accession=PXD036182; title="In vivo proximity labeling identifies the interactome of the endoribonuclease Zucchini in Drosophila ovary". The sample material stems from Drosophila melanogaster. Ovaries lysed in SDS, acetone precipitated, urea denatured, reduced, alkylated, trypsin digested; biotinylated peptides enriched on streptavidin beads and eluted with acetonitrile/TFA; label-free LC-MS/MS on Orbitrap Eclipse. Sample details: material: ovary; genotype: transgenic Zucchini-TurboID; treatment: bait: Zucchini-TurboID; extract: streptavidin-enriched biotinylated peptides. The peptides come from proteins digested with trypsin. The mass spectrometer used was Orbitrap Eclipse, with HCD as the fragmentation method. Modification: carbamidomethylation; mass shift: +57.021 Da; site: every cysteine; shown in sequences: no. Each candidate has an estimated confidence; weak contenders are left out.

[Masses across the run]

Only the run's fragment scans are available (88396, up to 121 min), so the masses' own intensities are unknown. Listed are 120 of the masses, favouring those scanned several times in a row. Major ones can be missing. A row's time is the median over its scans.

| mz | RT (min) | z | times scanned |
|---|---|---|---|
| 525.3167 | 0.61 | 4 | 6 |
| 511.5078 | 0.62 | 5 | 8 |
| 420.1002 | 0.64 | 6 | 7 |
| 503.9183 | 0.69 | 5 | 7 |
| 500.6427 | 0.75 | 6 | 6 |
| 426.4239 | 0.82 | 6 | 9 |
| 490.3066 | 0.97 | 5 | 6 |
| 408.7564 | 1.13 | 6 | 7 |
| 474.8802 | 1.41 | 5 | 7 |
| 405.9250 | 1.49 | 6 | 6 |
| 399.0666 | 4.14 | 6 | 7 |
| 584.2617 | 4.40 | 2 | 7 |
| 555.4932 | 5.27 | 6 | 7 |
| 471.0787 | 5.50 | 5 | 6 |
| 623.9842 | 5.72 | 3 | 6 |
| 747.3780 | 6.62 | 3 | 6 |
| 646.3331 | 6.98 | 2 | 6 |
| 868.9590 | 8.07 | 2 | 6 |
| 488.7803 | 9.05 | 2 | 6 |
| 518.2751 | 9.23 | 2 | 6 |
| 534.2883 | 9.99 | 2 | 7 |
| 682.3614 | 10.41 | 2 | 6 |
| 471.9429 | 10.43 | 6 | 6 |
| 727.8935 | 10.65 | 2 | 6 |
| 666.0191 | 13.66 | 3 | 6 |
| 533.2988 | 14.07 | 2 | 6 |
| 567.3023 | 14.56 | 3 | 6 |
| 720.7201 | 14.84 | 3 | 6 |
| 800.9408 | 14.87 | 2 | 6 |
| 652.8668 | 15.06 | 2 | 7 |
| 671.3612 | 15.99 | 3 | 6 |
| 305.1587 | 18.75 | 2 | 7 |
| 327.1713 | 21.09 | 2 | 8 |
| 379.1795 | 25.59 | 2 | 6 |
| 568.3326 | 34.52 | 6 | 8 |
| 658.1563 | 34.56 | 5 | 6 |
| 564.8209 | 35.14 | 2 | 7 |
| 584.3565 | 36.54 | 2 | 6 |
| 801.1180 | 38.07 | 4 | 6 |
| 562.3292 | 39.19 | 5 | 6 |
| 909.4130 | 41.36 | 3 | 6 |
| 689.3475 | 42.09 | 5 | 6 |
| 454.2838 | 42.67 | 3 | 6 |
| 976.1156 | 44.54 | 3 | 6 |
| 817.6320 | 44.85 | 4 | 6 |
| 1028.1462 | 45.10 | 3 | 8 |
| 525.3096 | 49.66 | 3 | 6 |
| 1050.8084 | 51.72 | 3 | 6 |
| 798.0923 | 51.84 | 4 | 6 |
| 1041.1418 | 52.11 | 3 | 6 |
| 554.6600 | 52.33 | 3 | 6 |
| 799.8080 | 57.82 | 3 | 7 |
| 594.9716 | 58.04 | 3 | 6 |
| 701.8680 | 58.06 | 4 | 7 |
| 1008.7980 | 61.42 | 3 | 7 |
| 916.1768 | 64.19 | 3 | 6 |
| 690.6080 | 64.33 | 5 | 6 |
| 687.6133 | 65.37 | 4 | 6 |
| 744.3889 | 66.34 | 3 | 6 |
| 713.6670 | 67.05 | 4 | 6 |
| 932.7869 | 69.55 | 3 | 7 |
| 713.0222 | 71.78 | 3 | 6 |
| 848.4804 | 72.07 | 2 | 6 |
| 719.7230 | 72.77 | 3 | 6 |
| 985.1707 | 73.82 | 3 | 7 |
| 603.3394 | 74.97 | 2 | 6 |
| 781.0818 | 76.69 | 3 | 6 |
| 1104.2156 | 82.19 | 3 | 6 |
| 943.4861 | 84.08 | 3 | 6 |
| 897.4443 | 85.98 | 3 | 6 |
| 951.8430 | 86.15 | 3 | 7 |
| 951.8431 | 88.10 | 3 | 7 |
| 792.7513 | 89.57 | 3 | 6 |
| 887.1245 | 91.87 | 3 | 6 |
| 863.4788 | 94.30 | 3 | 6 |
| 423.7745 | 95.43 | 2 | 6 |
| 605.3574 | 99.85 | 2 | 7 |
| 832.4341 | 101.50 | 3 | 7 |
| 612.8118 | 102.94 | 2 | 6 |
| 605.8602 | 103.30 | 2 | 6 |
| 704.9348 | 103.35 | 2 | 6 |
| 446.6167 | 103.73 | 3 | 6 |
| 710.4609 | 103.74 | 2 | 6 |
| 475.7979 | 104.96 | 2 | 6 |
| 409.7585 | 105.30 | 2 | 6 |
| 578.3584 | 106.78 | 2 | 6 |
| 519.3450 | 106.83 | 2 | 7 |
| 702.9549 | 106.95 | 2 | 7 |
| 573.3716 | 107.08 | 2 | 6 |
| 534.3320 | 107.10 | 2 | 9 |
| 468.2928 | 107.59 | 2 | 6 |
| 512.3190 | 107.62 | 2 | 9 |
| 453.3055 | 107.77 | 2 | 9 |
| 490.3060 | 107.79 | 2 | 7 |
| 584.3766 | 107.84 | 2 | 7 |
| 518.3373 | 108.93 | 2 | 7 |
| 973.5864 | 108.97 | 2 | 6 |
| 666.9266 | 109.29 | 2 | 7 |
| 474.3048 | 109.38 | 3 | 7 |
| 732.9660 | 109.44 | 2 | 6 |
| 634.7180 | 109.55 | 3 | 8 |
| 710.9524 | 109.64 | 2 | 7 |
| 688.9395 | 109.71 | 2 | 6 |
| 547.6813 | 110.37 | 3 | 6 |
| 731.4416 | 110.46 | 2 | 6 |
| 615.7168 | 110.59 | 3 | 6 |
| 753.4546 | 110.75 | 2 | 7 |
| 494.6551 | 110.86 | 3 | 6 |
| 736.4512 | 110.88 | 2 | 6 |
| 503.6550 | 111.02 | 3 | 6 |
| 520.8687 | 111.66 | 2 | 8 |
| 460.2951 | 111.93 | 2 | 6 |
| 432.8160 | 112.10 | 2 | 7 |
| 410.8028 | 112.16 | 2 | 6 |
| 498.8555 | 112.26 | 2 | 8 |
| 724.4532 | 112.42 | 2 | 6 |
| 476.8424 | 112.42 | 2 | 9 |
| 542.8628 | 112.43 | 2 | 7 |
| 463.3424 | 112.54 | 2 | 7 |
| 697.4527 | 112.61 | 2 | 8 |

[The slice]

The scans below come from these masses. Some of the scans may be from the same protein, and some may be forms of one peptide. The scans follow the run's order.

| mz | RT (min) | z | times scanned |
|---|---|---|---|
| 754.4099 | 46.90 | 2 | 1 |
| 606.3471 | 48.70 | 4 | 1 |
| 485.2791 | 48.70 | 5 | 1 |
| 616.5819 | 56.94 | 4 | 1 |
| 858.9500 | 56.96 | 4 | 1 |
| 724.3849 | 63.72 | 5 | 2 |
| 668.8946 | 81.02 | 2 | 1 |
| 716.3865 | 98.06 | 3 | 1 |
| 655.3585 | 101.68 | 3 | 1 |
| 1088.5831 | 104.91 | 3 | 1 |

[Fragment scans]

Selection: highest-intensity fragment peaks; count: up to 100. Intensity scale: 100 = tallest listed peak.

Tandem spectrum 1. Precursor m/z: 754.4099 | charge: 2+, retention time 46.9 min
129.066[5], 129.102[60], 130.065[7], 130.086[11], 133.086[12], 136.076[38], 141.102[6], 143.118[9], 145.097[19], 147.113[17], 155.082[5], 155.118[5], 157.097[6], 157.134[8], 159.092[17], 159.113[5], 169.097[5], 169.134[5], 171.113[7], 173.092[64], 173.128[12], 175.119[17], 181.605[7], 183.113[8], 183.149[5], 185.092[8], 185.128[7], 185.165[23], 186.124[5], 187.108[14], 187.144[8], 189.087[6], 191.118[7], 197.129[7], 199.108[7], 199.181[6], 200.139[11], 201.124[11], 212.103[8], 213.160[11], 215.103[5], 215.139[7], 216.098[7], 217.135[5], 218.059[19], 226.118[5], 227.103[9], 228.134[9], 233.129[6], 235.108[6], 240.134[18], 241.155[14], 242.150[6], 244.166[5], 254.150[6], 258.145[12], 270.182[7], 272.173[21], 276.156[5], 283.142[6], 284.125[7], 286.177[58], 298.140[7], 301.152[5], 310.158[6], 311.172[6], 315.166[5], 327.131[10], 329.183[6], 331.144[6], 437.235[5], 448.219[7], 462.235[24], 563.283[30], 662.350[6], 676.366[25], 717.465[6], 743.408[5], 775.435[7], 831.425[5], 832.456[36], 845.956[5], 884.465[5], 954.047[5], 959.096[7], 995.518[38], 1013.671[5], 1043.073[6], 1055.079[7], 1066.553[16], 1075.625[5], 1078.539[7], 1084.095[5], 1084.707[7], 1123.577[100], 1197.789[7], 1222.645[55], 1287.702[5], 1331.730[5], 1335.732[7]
Ions assigned: y1 (147.113); y2 (276.156); y3 (462.235); y4 (563.283); y6 (775.435); y8 (995.518); y9 (1066.553); y10 (1123.577); y11 (1222.645); y12 (1335.732); b2 (173.092); b3 (286.177); b7 (676.366); b9 (832.456); y1-H2O (129.102); y1-NH3 (130.086); y2-H2O (258.145); b2-H2O (155.082); a2 (145.097); internal GA (129.066); internal VG (157.097); internal AI-CO (157.134); internal AI (185.128); internal IV-CO (185.165); internal LT-CO (187.144); internal LT-H2O (197.129); internal IV (213.160); internal LT (215.139); internal VGA (228.134); internal AY (235.108); internal IVG (270.182); imm. Y (136.076); imm. W (159.092)
Putative peptide: TAIVGAYGVLTWEK
How sure: firm, 99%
Other contenders: none

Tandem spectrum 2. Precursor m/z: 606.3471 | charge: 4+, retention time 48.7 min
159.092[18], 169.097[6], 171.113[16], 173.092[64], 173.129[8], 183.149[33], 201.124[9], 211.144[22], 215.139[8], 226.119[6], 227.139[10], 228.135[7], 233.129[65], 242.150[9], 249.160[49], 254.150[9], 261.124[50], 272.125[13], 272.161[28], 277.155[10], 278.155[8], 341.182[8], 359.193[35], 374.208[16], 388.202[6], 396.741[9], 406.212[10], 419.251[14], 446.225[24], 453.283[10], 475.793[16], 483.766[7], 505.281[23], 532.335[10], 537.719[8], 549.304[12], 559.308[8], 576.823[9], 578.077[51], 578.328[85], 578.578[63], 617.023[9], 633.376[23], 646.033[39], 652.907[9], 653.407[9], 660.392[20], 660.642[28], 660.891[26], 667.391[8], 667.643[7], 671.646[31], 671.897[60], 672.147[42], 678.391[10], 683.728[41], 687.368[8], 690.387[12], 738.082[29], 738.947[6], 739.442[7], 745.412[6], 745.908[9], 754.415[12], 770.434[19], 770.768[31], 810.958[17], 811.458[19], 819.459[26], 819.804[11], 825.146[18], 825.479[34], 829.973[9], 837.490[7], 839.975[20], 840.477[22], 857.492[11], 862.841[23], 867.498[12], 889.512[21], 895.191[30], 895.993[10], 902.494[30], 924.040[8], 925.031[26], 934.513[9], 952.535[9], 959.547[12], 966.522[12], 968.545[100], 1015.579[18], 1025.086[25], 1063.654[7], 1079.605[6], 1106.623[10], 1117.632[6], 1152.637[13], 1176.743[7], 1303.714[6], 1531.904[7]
Ions assigned: y2 (278.155); y3 (406.212); y4 (505.281); y5 (633.376); y6 (819.459); y7 (966.522); y7²⁺ (483.766); y8 (1079.605); y10²⁺ (660.891); y11²⁺ (738.947); y13²⁺ (839.975); y14²⁺ (889.512); y15²⁺ (925.031); y15³⁺ (617.023); y16²⁺ (968.545); y16³⁺ (646.033); y17²⁺ (1025.086); y17³⁺ (683.728); y18²⁺ (1106.623); y18³⁺ (738.082); y19³⁺ (770.434); y19⁴⁺ (578.077); b2 (211.144); b3 (374.208); b16²⁺ (959.547); y2-NH3 (261.124); y3-H2O (388.202); a2 (183.149); internal ISA-H2O (254.150); internal ISA (272.161); imm. W (159.092); y19⁴⁺ 13C (578.328); y19⁴⁺ 13C2 (578.578); y11²⁺ 13C (739.442); y19³⁺ 13C (770.768); y13²⁺ 13C (840.477)
Putative peptide: LPYISAVSDRKLLFWKVQMK
How sure: firm, 99%
Other contenders: none

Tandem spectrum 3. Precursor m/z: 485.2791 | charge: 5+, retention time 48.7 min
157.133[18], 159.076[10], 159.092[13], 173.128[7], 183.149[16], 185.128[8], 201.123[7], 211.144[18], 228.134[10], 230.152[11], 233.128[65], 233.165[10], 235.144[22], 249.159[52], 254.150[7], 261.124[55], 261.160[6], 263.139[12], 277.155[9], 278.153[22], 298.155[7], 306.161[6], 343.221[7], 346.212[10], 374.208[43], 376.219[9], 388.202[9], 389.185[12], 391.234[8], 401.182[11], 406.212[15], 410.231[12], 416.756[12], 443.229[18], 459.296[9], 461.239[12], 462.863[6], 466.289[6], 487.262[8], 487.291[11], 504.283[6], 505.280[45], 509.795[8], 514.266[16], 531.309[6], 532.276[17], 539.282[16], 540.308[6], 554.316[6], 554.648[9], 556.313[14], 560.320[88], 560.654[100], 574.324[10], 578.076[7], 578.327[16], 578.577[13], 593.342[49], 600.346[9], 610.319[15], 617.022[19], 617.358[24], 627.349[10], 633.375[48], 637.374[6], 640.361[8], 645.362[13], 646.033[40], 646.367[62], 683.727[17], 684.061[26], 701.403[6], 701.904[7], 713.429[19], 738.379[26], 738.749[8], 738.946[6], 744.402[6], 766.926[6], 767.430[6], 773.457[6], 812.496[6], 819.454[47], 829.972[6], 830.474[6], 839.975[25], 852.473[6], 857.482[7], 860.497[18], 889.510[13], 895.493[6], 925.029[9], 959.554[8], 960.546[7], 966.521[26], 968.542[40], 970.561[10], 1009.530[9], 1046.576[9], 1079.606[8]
The same neutral mass as scan 2, in a different charge state and at about the same time. The peaks in common include that scan's y11²⁺, y13²⁺, y14²⁺, y15²⁺, y15³⁺, y16²⁺, y16³⁺ and y17³⁺.
Ions assigned: y2 (278.153); y3 (406.212); y4 (505.280); y5 (633.375); y6 (819.454); y6²⁺ (410.231); y7 (966.521); y8 (1079.606); y8²⁺ (540.308); y11²⁺ (738.946); y12³⁺ (531.309); y13²⁺ (839.975); y13³⁺ (560.320); y14²⁺ (889.510); y14³⁺ (593.342); y15²⁺ (925.029); y15³⁺ (617.022); y16²⁺ (968.542); y16³⁺ (646.033); y17³⁺ (683.727); b2 (211.144); b3 (374.208); b4 (487.291); b5 (574.324); b6 (645.362); b16²⁺ (959.554); y2-NH3 (261.124); y3-H2O (388.202); y3-NH3 (389.185); b5-H2O (556.313); b6-H2O (627.349); a2 (183.149); a3 (346.212); a4 (459.296); internal SA (159.076); internal IS-CO (173.128); internal IS (201.123); internal VQ (228.134); internal LF-CO (233.165); internal YI-CO (249.159); internal LF (261.160); internal YI (277.155); internal PYIS (461.239); internal SDRK (487.262); internal PYISA (532.276); imm. W (159.092); y13³⁺ 13C (560.654); y15³⁺ 13C (617.358); y16³⁺ 13C (646.367); y17³⁺ 13C (684.061)
Putative peptide: LPYISAVSDRKLLFWKVQMK
How sure: firm, 99%
Other contenders: none

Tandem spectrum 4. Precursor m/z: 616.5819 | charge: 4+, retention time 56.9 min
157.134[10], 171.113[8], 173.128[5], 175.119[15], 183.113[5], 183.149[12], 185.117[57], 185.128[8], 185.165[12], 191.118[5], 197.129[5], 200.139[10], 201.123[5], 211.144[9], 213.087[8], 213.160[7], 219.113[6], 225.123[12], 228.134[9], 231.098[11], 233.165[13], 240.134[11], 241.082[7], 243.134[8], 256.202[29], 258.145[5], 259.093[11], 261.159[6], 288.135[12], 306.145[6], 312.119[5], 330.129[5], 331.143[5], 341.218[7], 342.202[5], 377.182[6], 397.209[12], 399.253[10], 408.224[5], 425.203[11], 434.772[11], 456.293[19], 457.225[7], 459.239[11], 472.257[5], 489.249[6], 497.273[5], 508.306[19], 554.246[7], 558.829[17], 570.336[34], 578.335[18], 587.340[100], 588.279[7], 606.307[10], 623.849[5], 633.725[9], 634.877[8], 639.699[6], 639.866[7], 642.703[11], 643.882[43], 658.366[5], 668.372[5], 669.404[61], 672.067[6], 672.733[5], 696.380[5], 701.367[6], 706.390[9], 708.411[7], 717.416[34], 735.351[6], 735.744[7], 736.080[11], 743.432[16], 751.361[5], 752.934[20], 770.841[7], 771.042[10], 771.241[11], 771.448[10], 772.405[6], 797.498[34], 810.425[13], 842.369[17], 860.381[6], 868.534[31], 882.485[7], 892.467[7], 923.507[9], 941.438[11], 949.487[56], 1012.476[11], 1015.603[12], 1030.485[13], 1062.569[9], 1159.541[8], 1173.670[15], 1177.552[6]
Ions assigned: y1 (175.119); y4 (456.293); y5 (570.336); y6 (669.404); y7 (797.498); y7²⁺ (399.253); y8 (868.534); y8²⁺ (434.772); y9 (1015.603); y9²⁺ (508.306); y10²⁺ (558.829); y11 (1173.670); y11²⁺ (587.340); y12²⁺ (643.882); y13²⁺ (717.416); y14²⁺ (752.934); y16²⁺ (882.485); y20³⁺ (735.744); b2 (259.093); b3 (330.129); b7 (860.381); b9 (1030.485); b10 (1177.552); y11-H2O²⁺ (578.335); y12-H2O²⁺ (634.877); y13-H2O²⁺ (708.411); b2-H2O (241.082); b3-H2O (312.119); b4-H2O (425.203); b5-H2O (554.246); b7-H2O (842.369); b8-H2O (941.438); b9-H2O (1012.476); b10-H2O (1159.541); a2 (231.098); internal AI-CO (157.134); internal VA (171.113); internal PL-CO (183.149); internal AI (185.128); internal AF-CO (191.118); internal AK (200.139); internal PL (211.144); internal AF (219.113); internal IE-H2O (225.123); internal FI-CO (233.165); internal EK-H2O (240.134); internal IE (243.134); internal EK (258.145); internal FI (261.159); internal GTF-H2O (288.135); internal GTF (306.145); internal CVA (331.143); internal GTFA (377.182); internal KCVA (459.239); y20³⁺ 13C (736.080)
Putative peptide: EEAIEKCVAFIGTFAKVNPLAR
How sure: firm, 99%
Other contenders: none

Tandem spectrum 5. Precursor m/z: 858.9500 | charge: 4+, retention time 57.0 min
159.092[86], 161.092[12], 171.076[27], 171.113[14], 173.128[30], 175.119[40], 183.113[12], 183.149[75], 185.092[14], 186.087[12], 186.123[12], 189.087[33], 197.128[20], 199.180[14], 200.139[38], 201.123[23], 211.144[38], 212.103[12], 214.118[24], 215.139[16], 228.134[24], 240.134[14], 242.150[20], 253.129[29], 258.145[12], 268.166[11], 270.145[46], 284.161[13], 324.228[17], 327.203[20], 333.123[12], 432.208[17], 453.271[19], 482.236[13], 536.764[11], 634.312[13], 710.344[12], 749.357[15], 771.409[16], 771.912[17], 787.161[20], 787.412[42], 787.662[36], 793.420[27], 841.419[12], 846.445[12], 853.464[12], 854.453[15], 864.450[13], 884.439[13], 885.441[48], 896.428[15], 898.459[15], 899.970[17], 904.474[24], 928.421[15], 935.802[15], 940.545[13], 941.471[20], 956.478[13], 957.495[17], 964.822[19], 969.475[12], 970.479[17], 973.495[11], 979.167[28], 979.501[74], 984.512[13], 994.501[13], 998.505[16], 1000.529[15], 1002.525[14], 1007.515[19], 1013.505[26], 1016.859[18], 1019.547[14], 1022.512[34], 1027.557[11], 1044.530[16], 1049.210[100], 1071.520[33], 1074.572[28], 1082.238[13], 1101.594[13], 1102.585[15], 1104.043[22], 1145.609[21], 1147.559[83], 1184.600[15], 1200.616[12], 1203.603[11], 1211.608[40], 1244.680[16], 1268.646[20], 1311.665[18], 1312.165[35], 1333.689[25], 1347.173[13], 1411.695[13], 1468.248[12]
Ions assigned: y1 (175.119); y6 (634.312); y9 (1007.515); y13²⁺ (771.409); y14²⁺ (864.450); y15²⁺ (899.970); y18²⁺ (1022.512); y19²⁺ (1104.043); y20²⁺ (1147.559); y21²⁺ (1211.608); y23²⁺ (1311.665); y24²⁺ (1347.173); y24³⁺ (898.459); y25²⁺ (1411.695); y25³⁺ (941.471); y26²⁺ (1468.248); y26³⁺ (979.167); y27³⁺ (1016.859); y28³⁺ (1049.210); y28⁴⁺ (787.161); y29³⁺ (1082.238); b2 (189.087); b28³⁺ (1019.547); y10-H2O (1102.585); y16-H2O²⁺ (956.478); y18-H2O²⁺ (1013.505); b2-H2O (171.076); b3-H2O (270.145); a2 (161.092); precursor-H2O⁴⁺ (854.453); internal SAV-H2O (240.134); internal SAV (258.145); internal PLL (324.228); internal PLLE (453.271); imm. W (159.092); y13²⁺ 13C (771.912); y28⁴⁺ 13C (787.412); y28⁴⁺ 13C2 (787.662); y26³⁺ 13C (979.501); y23²⁺ 13C (1312.165)
Putative peptide: STVPLLEASLKSYGGMAWHQRLPYISAVSDR
How sure: firm, 99%
Other contenders: none

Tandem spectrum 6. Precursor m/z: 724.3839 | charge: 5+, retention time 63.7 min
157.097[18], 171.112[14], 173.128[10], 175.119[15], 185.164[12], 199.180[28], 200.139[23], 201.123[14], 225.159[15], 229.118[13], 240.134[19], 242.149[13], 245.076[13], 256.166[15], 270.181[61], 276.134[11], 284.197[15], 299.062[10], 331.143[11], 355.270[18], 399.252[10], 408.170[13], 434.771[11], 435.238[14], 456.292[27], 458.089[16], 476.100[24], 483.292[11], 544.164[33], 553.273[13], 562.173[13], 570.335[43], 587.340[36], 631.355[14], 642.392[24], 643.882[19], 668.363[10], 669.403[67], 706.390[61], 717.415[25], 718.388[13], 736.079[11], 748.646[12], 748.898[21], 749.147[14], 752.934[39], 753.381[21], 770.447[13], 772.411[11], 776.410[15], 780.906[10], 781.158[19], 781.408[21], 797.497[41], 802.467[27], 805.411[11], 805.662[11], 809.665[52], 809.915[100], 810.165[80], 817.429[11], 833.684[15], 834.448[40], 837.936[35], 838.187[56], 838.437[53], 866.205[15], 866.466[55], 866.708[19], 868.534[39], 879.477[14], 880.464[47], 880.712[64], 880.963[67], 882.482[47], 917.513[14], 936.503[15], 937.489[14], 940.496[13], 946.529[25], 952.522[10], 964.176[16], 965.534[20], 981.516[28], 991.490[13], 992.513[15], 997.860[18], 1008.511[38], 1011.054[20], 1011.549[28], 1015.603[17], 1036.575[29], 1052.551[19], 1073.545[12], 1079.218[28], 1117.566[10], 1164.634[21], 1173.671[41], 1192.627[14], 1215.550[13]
Relative to scan 4, this peptide measures about 1154.58 Da heavier. Shared peaks include that scan's y8²⁺, y9, y11, y11²⁺, y12²⁺, y13²⁺, y14²⁺ and y16²⁺.
Ions assigned: y1 (175.119); y4 (456.292); y5 (570.335); y6 (669.403); y7 (797.497); y7²⁺ (399.252); y8 (868.534); y8²⁺ (434.771); y9 (1015.603); y11 (1173.671); y11²⁺ (587.340); y12²⁺ (643.882); y13²⁺ (717.415); y14²⁺ (752.934); y15²⁺ (802.467); y16²⁺ (882.482); y17²⁺ (946.529); y17³⁺ (631.355); y18²⁺ (1011.054); y25³⁺ (940.496); y26³⁺ (964.176); y27³⁺ (997.860); y29³⁺ (1079.218); b2 (157.097); b3 (270.181); b8-H2O (781.408); internal GLI (284.197); internal CVA (331.143); y18²⁺ 13C (1011.549)
Putative peptide: VGLIDETANNKEEAIEKCVAFIGTFAKVNPLAR
How sure: firm, 99%
Other contenders: none
Probable second peptide in the scan: AALLNQYYALAFQGTLIM(+15.99)R (3+, m/z 725.05): b3 (256.166); y3 (435.238); b5 (483.292); y6 (706.390); y7 (834.448); y8 (981.516); b9 (1008.511); y9 (1052.551); b11 (1192.627)

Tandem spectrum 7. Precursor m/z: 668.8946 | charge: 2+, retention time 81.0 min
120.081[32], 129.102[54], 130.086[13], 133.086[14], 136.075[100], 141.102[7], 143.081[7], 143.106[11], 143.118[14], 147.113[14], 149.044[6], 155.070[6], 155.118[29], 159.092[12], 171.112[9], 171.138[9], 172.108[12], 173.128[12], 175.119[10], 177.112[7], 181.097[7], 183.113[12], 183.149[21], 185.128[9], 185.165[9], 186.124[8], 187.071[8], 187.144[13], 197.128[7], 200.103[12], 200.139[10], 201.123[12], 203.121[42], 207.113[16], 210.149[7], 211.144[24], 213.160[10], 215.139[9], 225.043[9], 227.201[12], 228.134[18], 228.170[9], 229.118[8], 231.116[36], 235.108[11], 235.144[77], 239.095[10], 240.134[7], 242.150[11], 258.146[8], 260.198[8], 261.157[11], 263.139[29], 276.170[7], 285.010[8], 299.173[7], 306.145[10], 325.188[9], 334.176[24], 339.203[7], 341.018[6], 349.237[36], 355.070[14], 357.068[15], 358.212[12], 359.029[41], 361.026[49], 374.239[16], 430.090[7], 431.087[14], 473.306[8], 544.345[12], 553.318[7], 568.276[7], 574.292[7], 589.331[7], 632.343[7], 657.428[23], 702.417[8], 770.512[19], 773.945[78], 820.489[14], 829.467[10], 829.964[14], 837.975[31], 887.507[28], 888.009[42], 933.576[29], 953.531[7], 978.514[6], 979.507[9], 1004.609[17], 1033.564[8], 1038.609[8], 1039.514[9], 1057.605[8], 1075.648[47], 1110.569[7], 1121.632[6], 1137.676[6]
Ions assigned: y1 (175.119); b2 (228.170); b7 (820.489); b8 (933.576); b9 (1004.609); b10 (1075.648); b2-NH3 (211.144)
Putative peptide: KVHERGLLAASR
How sure: fair, 65%
Other contenders: none

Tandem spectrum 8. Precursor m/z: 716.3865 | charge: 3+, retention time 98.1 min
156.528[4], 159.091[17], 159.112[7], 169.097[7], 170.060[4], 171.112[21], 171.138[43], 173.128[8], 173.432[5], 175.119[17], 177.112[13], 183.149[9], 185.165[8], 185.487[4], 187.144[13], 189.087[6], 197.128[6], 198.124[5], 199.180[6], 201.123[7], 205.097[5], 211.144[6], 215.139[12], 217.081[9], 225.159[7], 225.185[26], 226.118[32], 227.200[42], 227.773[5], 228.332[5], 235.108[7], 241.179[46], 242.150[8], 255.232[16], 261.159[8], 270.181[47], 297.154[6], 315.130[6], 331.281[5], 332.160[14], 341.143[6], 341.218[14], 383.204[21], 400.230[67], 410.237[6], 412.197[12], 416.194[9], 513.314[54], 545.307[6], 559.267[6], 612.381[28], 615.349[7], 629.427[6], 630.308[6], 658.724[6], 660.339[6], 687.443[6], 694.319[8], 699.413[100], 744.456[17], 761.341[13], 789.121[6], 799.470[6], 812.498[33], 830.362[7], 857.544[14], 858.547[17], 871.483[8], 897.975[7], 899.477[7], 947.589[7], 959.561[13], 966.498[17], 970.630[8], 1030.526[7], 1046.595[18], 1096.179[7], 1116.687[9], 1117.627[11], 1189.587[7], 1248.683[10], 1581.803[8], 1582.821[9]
Ions assigned: y1 (175.119); y3 (400.230); y4 (513.314); y5 (612.381); y6 (699.413); y7 (812.498); y8 (959.561); y9 (1046.595); y10 (1117.627); y11 (1248.683); b2 (171.112); b3 (270.181); b4 (341.218); b8 (899.477); b9 (1030.526); y3-NH3 (383.204); a8 (871.483); internal AP (169.097); internal LS-CO (173.128); internal LP-CO (183.149); internal PQ-CO (198.124); internal LS (201.123); internal LP (211.144); internal PQ (226.118); internal SF (235.108); internal FL (261.159); internal APQ (297.154); internal PQW (412.197); internal PQWF (559.267); internal PQWFMA (761.341); imm. W (159.091)
Putative peptide: GIVAPQWFMASFLSVLPQR
How sure: firm, 99%
Other contenders: none

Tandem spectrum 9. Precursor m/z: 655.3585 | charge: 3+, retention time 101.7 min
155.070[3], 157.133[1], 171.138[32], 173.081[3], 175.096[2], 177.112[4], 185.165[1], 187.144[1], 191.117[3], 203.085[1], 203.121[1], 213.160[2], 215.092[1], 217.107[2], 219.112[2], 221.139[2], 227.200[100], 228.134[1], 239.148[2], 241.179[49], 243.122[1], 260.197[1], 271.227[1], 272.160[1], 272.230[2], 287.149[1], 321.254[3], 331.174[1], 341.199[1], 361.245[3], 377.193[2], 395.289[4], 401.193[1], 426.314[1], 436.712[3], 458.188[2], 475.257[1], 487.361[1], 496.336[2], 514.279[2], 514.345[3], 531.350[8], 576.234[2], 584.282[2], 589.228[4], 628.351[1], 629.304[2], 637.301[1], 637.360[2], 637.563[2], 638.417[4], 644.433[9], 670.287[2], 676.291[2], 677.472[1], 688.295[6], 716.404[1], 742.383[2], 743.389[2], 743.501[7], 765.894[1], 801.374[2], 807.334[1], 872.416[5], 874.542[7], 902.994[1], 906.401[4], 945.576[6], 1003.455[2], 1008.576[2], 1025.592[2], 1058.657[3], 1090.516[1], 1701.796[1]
Ions assigned: y2 (260.197); y3 (361.245); y5 (531.350); y6 (644.433); y7 (743.501); y8 (874.542); y9 (945.576); y10 (1058.657); b2 (219.112); b7 (676.291); b8 (807.334); b9 (906.401); b11 (1090.516); a2 (191.117)
Putative peptide: FAPGSSEMVIAMVIGLTLK
How sure: firm, 99%
Other contenders: none

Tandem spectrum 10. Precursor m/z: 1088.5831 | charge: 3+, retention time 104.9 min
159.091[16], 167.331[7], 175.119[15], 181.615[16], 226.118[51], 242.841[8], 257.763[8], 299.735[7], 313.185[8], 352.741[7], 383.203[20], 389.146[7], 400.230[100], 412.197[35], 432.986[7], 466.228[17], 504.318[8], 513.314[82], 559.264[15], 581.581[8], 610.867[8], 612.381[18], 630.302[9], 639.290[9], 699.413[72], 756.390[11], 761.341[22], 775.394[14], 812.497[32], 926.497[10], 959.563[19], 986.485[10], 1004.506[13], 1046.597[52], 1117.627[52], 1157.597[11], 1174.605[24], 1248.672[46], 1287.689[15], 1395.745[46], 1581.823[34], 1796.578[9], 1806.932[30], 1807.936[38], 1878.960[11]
Compared with scan 8, the neutral mass is about 1116.59 Da heavier. Recurring here: that scan's y4, y5, y6, y7, y8, y9, y10 and y11. Shifted by that mass: that scan's b2 to 1287.689 (b12 here).
Ions assigned: y1 (175.119); y3 (400.230); y4 (513.314); y5 (612.381); y6 (699.413); y7 (812.497); y8 (959.563); y9 (1046.597); y10 (1117.627); y11 (1248.672); y12 (1395.745); y13 (1581.823); y15 (1806.932); b7 (775.394); b9 (1004.506); b11 (1174.605); b12 (1287.689); y3-NH3 (383.203); b9-H2O (986.485); internal PQ (226.118); internal PQW (412.197); internal PQWF (559.264); internal PQWFMA (761.341); imm. W (159.091); y15 13C (1807.936)
Putative peptide: FTIGLNETQLGIVAPQWFMASFLSVLPQR
How sure: firm, 99%
Other contenders: none

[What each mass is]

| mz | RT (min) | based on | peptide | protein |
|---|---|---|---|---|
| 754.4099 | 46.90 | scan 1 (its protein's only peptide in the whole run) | TAIVGAYGVLTWEK | Arl6IP1 (rests on one peptide) |
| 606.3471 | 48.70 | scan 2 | LPYISAVSDRKLLFWKVQMK | Nup37 |
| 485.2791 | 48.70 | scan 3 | LPYISAVSDRKLLFWKVQMK | Nup37 |
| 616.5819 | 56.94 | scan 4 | EEAIEKCVAFIGTFAKVNPLAR | Enoyl-CoA delta isomerase 1, mitochondrial (Q9VL68) |
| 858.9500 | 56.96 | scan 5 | STVPLLEASLKSYGGMAWHQRLPYISAVSDR | Nup37 |
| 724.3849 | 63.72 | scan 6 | VGLIDETANNKEEAIEKCVAFIGTFAKVNPLAR | Enoyl-CoA delta isomerase 1, mitochondrial (Q9VL68) |
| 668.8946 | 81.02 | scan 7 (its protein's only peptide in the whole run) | KVHERGLLAASR (uncertain) | Klf15, if the peptide is right (rests on one peptide) |
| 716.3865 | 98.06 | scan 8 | GIVAPQWFMASFLSVLPQR | Enoyl-CoA delta isomerase 1, mitochondrial (Q9VL68) |
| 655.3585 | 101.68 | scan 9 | FAPGSSEMVIAMVIGLTLK | Nup37 |
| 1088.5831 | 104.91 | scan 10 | FTIGLNETQLGIVAPQWFMASFLSVLPQR | Enoyl-CoA delta isomerase 1, mitochondrial (Q9VL68) |

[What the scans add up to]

- Scans 2, 3, 5 and 9: 3 peptides of Nucleoporin Nup37 (Nup37, Q9VBU8). These scans cover residues 256-274 and 280-320 of its 320 residues.
- Scans 4, 6, 8 and 10: 4 peptides of Enoyl-CoA delta isomerase 1, mitochondrial (Dmel\CG4598, Q9VL68). These scans cover residues 148-176 and 196-228 of its 281 residues.